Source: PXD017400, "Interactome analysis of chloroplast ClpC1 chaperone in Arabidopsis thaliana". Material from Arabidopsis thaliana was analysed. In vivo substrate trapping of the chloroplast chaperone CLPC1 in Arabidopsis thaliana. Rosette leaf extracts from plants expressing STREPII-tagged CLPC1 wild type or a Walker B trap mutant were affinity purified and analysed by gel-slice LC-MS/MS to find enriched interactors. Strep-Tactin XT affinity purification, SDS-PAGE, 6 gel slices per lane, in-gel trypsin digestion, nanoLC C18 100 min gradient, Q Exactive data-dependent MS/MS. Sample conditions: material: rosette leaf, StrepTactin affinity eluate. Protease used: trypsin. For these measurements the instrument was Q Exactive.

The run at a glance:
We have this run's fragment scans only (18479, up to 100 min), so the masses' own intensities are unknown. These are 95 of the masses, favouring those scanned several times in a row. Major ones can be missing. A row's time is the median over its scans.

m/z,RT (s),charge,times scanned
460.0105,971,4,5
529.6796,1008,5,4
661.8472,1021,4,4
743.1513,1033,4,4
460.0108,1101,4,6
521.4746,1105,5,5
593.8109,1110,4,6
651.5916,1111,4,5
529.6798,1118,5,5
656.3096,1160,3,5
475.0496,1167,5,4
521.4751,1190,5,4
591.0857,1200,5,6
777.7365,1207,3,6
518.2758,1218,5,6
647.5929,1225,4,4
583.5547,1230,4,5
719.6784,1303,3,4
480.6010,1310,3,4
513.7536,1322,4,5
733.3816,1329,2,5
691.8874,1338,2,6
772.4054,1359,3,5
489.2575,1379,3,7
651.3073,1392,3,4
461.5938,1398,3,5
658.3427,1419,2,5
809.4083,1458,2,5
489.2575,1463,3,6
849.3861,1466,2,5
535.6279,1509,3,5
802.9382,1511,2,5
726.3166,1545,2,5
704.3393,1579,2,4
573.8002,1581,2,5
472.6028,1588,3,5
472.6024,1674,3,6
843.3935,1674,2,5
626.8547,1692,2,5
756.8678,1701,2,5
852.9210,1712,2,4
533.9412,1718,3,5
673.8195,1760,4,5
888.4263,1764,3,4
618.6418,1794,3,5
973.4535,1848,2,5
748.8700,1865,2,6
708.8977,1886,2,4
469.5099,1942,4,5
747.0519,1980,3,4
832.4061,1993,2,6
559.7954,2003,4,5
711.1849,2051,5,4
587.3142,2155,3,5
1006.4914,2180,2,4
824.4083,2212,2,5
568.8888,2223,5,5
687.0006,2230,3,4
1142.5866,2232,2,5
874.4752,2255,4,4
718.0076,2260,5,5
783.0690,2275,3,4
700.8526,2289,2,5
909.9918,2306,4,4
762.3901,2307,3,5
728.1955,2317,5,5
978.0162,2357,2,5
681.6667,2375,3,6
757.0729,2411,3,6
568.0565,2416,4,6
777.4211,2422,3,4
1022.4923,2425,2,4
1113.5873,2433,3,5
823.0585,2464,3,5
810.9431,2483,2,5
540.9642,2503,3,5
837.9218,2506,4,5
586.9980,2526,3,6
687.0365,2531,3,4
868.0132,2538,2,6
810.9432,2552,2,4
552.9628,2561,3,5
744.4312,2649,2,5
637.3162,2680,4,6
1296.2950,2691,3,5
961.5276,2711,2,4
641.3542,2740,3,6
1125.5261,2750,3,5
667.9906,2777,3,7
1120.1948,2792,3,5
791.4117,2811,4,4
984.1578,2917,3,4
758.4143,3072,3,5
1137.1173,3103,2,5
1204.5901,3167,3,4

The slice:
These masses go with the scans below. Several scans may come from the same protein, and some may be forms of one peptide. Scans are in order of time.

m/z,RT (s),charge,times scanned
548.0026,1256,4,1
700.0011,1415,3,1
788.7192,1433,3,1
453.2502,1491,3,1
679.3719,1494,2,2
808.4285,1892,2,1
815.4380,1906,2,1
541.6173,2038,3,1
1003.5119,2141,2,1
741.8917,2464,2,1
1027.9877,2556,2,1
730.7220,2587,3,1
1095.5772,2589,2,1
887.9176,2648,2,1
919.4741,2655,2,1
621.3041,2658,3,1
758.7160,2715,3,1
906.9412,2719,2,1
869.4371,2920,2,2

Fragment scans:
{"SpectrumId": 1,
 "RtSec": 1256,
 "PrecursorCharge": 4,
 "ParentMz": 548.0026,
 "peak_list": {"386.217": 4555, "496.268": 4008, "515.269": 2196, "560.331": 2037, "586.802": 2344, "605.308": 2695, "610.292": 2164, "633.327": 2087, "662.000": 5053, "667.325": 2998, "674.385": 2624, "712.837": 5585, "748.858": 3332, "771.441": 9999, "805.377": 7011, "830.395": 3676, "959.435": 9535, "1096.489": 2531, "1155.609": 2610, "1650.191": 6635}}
Assignment: VFDAM(ox)NASQIHEYGNPHSR, 0.90
Fragment ions: y4 at 496.268, y6 at 667.325, y7 at 830.395, y8 at 959.435, y9 at 1096.489, y12²⁺ at 712.837, y14²⁺ at 805.377

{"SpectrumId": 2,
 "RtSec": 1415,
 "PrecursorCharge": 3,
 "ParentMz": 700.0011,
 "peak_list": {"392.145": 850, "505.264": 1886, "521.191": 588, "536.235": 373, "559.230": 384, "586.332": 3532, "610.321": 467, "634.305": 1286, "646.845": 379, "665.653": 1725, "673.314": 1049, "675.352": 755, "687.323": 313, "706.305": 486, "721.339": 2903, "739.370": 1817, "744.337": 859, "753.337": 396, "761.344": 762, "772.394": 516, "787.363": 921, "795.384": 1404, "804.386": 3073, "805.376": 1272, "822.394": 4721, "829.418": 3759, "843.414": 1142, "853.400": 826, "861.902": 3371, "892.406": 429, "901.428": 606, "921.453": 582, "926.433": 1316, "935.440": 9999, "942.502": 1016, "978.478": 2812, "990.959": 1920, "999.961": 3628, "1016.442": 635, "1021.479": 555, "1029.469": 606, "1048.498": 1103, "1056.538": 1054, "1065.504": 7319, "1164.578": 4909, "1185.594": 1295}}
Assignment: VEFDEEGKVSGVTSEGETAK, 0.99
Fragment ions: y5 at 505.264, y6 at 634.305, y7 at 721.339, y8 at 822.394, y9 at 921.453, y10 at 978.478, y11 at 1065.504, y12 at 1164.578, y13²⁺ at 646.845, y14²⁺ at 675.352, y16²⁺ at 804.386, y17²⁺ at 861.902, y18²⁺ at 935.440, y19²⁺ at 999.961, y16-H2O²⁺ at 795.384, y17-NH3²⁺ at 853.400, y18-H2O²⁺ at 926.433, y19-H2O²⁺ at 990.959, internal-EFD at 392.145, internal-EFDE at 521.191

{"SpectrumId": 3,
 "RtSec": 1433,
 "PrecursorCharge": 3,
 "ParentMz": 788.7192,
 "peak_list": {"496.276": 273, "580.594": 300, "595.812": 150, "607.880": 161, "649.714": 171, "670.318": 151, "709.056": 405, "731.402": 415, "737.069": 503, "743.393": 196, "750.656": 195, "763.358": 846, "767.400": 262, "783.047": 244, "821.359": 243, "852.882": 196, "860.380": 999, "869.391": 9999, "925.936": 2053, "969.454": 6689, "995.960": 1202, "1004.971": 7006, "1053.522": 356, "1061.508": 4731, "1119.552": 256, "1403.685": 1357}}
Assignment: ELLASLPDESKRTEEEESSSK, 0.90
Fragment ions: y13²⁺ at 763.358, y15²⁺ at 869.391, y16²⁺ at 925.936, y17²⁺ at 969.454, y18²⁺ at 1004.971, y18³⁺ at 670.318, y19²⁺ at 1061.508, y15-H2O²⁺ at 860.380, y18-H2O²⁺ at 995.960, b5-H2O at 496.276, prec-NH3³⁺ at 783.047

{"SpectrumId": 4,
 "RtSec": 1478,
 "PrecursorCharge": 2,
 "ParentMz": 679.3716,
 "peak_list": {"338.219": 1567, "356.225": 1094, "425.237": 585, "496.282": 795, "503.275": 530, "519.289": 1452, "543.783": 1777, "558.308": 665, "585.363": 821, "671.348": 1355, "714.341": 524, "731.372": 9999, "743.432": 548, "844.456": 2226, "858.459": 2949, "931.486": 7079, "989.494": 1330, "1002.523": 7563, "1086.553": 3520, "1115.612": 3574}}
Assignment: ELLASLPDESKR, 0.99
Fragment ions: y4 at 519.289, y6 at 731.372, y7 at 844.456, y8 at 931.486, y9 at 1002.523, y10 at 1115.612, y10²⁺ at 558.308, b3 at 356.225, y6-NH3 at 714.341, b5-H2O at 496.282

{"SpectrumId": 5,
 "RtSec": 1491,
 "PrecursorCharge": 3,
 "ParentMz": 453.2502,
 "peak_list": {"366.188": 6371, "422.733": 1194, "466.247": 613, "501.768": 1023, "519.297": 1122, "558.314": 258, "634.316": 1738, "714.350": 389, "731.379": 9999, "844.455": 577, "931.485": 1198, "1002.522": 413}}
Same neutral mass as scan 4, at another charge and at about the same time. The peaks in common include that scan's y4, y6, y7, y8, y9 and y10²⁺.
Assignment: ELLASLPDESKR, 0.99
Fragment ions: y4 at 519.297, y5 at 634.316, y6 at 731.379, y6²⁺ at 366.188, y7 at 844.455, y7²⁺ at 422.733, y8 at 931.485, y8²⁺ at 466.247, y9 at 1002.522, y9²⁺ at 501.768, y10²⁺ at 558.314, y6-NH3 at 714.350

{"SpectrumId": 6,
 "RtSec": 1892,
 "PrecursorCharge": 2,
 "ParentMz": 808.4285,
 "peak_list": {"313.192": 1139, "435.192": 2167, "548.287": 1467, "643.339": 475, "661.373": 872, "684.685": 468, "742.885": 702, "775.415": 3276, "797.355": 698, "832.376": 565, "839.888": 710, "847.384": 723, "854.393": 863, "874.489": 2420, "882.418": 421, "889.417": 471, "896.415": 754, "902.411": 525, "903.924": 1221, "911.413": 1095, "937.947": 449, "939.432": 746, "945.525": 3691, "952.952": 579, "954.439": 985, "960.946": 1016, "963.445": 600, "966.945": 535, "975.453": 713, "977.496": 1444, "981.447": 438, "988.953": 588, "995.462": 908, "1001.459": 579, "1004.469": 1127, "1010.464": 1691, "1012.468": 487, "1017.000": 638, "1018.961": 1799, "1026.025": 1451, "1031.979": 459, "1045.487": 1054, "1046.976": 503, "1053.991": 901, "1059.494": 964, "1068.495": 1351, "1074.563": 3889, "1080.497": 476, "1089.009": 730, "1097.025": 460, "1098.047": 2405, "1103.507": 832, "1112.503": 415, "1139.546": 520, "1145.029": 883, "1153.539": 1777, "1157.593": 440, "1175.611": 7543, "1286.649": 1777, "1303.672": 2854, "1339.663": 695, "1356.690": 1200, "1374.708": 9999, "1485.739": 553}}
Assignment: LQAQTEAVNLLC(cam)GAK, 0.99
Fragment ions: y5 at 548.287, y6 at 661.373, y7 at 775.415, y8 at 874.489, y9 at 945.525, y10 at 1074.563, y11 at 1175.611, y12 at 1303.672, y13 at 1374.708, b3 at 313.192, y11-H2O at 1157.593, y12-NH3 at 1286.649, y12-H2O²⁺ at 643.339, y13-H2O at 1356.690, y14-NH3 at 1485.739, y14-H2O²⁺ at 742.885

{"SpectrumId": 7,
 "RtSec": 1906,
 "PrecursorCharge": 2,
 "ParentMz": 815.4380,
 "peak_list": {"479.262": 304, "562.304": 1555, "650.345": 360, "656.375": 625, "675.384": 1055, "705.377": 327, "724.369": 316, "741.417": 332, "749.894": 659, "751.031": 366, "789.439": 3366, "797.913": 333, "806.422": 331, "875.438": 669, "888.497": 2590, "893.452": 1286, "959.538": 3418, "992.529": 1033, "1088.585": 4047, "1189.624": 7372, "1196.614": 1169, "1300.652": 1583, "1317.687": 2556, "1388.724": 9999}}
Compared with scan 6, this peptide measures about 14.02 Da heavier. Moved by the same mass: that scan's y5 to 562.304, y6 to 675.384, y7 to 789.439, y8 to 888.497, y9 to 959.538.
Assignment: LQAQTEAVNLLC(pam)GAK, 0.70
Fragment ions: y5 at 562.304, y6 at 675.384, y7 at 789.439, y8 at 888.497, y9 at 959.538, y10 at 1088.585, y11 at 1189.624, y12 at 1317.687, y13 at 1388.724, y12-NH3 at 1300.652, y12-H2O²⁺ at 650.345, y14-H2O²⁺ at 749.894, b7-H2O at 724.369, prec-H2O²⁺ at 806.422

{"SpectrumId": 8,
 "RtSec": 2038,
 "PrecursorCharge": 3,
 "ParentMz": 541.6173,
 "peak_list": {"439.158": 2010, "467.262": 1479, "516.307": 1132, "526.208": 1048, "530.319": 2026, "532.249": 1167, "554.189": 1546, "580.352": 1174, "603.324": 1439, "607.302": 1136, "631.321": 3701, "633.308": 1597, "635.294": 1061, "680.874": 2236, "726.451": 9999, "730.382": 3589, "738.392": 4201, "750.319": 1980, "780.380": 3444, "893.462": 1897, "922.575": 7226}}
Assignment: FDWDHPVPLQQIK, 0.99
Fragment ions: y6 at 726.451, y8 at 922.575, y9²⁺ at 530.319, y11²⁺ at 680.874, y12²⁺ at 738.392, internal-PLQQ at 467.262

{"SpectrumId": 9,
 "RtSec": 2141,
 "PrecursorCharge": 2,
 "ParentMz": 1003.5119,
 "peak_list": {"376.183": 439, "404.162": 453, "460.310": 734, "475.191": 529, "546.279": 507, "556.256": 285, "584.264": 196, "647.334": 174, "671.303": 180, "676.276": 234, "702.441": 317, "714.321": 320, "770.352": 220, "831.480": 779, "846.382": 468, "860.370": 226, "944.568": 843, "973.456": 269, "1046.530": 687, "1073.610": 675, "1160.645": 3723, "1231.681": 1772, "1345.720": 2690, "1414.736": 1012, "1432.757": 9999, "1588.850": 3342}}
Assignment: AVSC(cam)GVSNASEIEELSIIK, 0.99
Fragment ions: y4 at 460.310, y6 at 702.441, y7 at 831.480, y8 at 944.568, y9 at 1073.610, y10 at 1160.645, y11 at 1231.681, y12 at 1345.720, y13 at 1432.757, y15 at 1588.850, b9 at 846.382, y13-H2O at 1414.736, b6-H2O at 556.256, internal-VSC(cam)G at 404.162

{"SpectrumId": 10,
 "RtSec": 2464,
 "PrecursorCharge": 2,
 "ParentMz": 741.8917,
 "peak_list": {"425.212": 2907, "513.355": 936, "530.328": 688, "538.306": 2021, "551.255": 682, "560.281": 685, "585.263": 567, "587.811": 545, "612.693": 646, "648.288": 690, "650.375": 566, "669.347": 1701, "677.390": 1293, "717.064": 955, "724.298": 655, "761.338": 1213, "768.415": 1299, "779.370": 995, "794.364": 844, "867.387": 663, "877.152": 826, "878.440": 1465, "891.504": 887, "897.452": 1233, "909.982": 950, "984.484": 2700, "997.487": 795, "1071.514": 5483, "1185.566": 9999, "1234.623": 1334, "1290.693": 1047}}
Assignment: ALINSSEVMLFMK, 0.99
Fragment ions: y4 at 538.306, y5 at 669.347, y6 at 768.415, y7 at 897.452, y8 at 984.484, y9 at 1071.514, y10 at 1185.566

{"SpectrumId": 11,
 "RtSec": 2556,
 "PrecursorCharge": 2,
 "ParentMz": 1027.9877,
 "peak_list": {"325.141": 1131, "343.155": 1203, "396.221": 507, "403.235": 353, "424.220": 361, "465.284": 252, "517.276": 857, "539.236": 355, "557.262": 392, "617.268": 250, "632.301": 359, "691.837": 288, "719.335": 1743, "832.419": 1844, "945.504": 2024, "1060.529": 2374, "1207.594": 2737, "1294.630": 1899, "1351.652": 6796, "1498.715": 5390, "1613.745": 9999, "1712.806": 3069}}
Assignment: EVNVDFGSFDILSDNEVR, 0.99
Fragment ions: y3 at 403.235, y4 at 517.276, y5 at 632.301, y6 at 719.335, y7 at 832.419, y8 at 945.504, y9 at 1060.529, y10 at 1207.594, y11 at 1294.630, y12 at 1351.652, y13 at 1498.715, y14 at 1613.745, y15 at 1712.806, b5 at 557.262, b4-H2O at 424.220

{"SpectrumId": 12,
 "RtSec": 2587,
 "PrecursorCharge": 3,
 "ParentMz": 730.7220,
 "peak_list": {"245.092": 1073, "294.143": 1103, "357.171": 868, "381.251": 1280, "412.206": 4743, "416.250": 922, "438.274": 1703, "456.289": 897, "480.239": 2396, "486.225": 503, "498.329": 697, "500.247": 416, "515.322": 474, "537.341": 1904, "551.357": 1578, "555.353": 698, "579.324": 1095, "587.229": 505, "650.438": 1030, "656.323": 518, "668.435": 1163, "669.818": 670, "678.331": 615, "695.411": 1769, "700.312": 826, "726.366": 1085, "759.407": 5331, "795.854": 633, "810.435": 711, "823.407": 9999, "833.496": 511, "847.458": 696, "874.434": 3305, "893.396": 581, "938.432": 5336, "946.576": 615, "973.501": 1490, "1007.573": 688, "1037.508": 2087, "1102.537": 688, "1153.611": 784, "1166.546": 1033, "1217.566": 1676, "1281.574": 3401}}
Assignment: VLSVVGILQDEVDPM(ox)VSVM(ox)K, 0.99
Fragment ions: y2 at 294.143, y5 at 579.324, y6 at 726.366, y7 at 823.407, y7²⁺ at 412.206, y8 at 938.432, y9 at 1037.508, y10 at 1166.546, y11 at 1281.574, b5 at 498.329, b6 at 555.353, b7 at 668.435, y4-CH4SO at 416.250, y5-CH4SO at 515.322, y7-CH4SO at 759.407, y8-CH4SO at 874.434, y9-CH4SO at 973.501, b4-H2O at 381.251, b6-H2O at 537.341, b10-NH3 at 1007.573

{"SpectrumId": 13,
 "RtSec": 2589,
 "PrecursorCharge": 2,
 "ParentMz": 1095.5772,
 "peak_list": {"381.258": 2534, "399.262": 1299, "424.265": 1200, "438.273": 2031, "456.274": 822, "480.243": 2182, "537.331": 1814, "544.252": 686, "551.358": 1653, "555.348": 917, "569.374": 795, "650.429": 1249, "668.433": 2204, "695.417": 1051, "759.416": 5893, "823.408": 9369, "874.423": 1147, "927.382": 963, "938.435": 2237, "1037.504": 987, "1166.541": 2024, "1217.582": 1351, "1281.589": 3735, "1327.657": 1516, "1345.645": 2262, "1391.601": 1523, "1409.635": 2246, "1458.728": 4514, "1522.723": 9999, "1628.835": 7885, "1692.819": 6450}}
Same neutral mass as scan 12, in a different charge state and at about the same time. Recurring here: that scan's b6, b7, y7, y8, y9, y10 and y11.
Assignment: VLSVVGILQDEVDPM(ox)VSVM(ox)K, 0.99
Fragment ions: y4 at 480.243, y7 at 823.408, y8 at 938.435, y9 at 1037.504, y10 at 1166.541, y11 at 1281.589, y12 at 1409.635, y13 at 1522.723, y15 at 1692.819, b4 at 399.262, b6 at 555.348, b7 at 668.433, y11-CH4SO at 1217.582, y12-H2O at 1391.601, y13-CH4SO at 1458.728, y15-CH4SO at 1628.835, b6-H2O at 537.331, b7-H2O at 650.429

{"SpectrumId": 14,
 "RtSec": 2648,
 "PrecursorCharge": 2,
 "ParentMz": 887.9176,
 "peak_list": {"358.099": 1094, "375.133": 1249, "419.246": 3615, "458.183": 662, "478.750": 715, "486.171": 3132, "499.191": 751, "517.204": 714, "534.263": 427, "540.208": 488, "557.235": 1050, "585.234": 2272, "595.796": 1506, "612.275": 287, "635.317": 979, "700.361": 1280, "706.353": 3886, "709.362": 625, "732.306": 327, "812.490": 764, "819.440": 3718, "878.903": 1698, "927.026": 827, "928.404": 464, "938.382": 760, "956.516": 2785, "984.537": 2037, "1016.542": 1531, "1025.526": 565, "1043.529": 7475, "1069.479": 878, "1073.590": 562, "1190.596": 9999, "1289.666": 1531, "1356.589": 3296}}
Assignment: (pyro)-QMDQVFSHLATDFPR, 0.99
Fragment ions: y3 at 419.246, y4 at 534.263, y5 at 635.317, y6 at 706.353, y7 at 819.440, y8²⁺ at 478.750, y9 at 1043.529, y10 at 1190.596, y10²⁺ at 595.796, y11 at 1289.666, y12²⁺ at 709.362, b4 at 486.171, b5 at 585.234, b6 at 732.306, b9 at 1069.479, b12 at 1356.589, y9-H2O at 1025.526, y12-H2O²⁺ at 700.361, b8-H2O at 938.382, b11-H2O²⁺ at 612.275, a5 at 557.235, prec-H2O²⁺ at 878.903, internal-MDQ at 375.133

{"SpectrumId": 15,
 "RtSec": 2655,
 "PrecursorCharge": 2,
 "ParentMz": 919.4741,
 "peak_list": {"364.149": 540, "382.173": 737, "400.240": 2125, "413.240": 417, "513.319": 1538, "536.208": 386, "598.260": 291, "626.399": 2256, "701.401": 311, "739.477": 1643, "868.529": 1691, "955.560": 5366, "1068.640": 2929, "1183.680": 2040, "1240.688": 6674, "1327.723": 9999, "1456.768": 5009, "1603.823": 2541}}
Assignment: SFFESGDLSELLIQPR, 0.99
Fragment ions: y4 at 513.319, y5 at 626.399, y6 at 739.477, y7 at 868.529, y8 at 955.560, y9 at 1068.640, y10 at 1183.680, y11 at 1240.688, y12 at 1327.723, y13 at 1456.768, y14 at 1603.823, b3 at 382.173, b5 at 598.260, internal-FES at 364.149

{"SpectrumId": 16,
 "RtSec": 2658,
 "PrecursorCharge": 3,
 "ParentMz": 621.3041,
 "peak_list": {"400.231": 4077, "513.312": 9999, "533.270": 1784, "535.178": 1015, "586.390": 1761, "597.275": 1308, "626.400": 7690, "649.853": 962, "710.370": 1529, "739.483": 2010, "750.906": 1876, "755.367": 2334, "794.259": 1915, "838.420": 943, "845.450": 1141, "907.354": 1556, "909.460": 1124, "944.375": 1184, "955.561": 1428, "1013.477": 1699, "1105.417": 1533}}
Assignment: SFFESGDLSELLIQPR, carrying an aluminium ion in place of three protons (+23.958 Da) at an undetermined site, 0.40
Fragment ions: y3 at 400.231, y4 at 513.312, y5 at 626.400, y6 at 739.483, y8 at 955.561, b4 at 535.178, b7 at 794.259, b10-H2O at 1105.417

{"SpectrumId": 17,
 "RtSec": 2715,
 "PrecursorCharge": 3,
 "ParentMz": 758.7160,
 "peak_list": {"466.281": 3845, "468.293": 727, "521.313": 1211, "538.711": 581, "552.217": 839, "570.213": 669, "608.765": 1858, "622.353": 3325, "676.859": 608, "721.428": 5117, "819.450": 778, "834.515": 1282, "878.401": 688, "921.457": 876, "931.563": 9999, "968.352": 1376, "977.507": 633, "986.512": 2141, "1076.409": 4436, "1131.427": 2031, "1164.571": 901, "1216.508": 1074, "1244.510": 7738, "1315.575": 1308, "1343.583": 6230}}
Assignment: LYDDWMHDPAVPIVTGFLGK, 0.90
Fragment ions: y5 at 521.313, y6 at 622.353, y7 at 721.428, y8 at 834.515, y9 at 931.563, y9²⁺ at 466.281, b8 at 1076.409, b8²⁺ at 538.711, b10 at 1244.510, b11 at 1343.583, a10 at 1216.508, a11 at 1315.575, internal-DWMH at 570.213

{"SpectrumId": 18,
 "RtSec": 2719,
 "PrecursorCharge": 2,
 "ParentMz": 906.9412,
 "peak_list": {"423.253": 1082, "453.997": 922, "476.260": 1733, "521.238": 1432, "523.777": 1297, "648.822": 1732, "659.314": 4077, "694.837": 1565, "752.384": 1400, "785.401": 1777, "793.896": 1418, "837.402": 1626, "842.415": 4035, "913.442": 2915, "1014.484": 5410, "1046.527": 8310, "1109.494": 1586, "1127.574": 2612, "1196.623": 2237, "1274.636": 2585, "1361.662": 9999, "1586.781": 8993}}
Assignment: EPPQSFLTTMEEYIK, 0.99
Fragment ions: y3 at 423.253, y7 at 913.442, y8 at 1014.484, y9 at 1127.574, y10 at 1274.636, y11 at 1361.662, y13 at 1586.781, y13²⁺ at 793.896, y14²⁺ at 842.415, b5-H2O at 521.238

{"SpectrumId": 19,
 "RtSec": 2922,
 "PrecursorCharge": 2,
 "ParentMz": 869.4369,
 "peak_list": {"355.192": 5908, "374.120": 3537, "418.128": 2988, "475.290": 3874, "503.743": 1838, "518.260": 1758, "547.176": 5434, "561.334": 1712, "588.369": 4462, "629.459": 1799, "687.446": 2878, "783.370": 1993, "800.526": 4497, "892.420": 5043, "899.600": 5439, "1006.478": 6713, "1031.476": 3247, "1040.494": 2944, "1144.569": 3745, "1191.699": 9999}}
Assignment: (ac)-MDEEYEVIVLGTGLK, 0.99
Fragment ions: y5 at 475.290, y6 at 588.369, y7 at 687.446, y8 at 800.526, y9 at 899.600, y11 at 1191.699, b3 at 418.128, b4 at 547.176, internal-DEE at 374.120

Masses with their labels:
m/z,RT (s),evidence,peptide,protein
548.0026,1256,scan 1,VFDAM(ox)NASQIHEYGNPHSR,NIFS1
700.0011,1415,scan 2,VEFDEEGKVSGVTSEGETAK,GDI1
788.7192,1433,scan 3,ELLASLPDESKRTEEEESSSK,RPN10
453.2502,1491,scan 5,ELLASLPDESKR,RPN10
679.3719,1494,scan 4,ELLASLPDESKR,RPN10
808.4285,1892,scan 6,LQAQTEAVNLLC(cam)GAK,RPN10
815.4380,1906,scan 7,LQAQTEAVNLLC(pam)GAK (uncertain),"RPN10, if the peptide is right"
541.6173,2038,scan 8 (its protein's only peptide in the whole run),FDWDHPVPLQQIK,UGD1 (rests on one peptide)
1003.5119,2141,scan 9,AVSC(cam)GVSNASEIEELSIIK,AK1
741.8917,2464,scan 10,ALINSSEVMLFMK,GRXS17
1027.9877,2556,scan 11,EVNVDFGSFDILSDNEVR,GRXS17
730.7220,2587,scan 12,VLSVVGILQDEVDPM(ox)VSVM(ox)K,RPT2A (or a close relative)
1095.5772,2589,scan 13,VLSVVGILQDEVDPM(ox)VSVM(ox)K,RPT2A (or a close relative)
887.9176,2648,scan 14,(pyro)-QMDQVFSHLATDFPR,GRXS17
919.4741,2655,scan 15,SFFESGDLSELLIQPR,AK1
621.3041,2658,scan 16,"SFFESGDLSELLIQPR and an aluminium ion in place of three protons (+23.958 Da), position not fixed by the fragments (only a guess)","AK1, if the peptide is right"
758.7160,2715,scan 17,LYDDWMHDPAVPIVTGFLGK,AK1
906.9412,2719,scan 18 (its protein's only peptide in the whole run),EPPQSFLTTMEEYIK,At2g01600 (rests on one peptide)
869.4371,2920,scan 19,(ac)-MDEEYEVIVLGTGLK,GDI1 (or a close relative)

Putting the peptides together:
- Scans 2 and 19: 2 peptides of Guanosine nucleotide diphosphate dissociation inhibitor 1 (GDI1, Q96254). These scans cover residues 1-15 and 258-277 of its 445 residues. 1 of the peptides could also come from a close relative.
- Scans 3, 4, 5 and 6: 3 peptides of 26S proteasome non-ATPase regulatory subunit 4 homolog (RPN10, P55034). These scans cover residues 26-40 and 359-379 of its 386 residues. Scan 7 may belong here too.
- Scans 9, 15 and 17: 3 peptides of Aspartokinase 1, chloroplastic (AK1, Q9LYU8). These scans cover residues 139-157, 258-277 and 540-555 of its 569 residues. Scan 16 may belong here too.
- Scans 10, 11 and 14: 3 peptides of Monothiol glutaredoxin-S17 (GRXS17, Q9ZPH2). These scans cover residues 38-52, 191-208 and 396-408 of its 488 residues.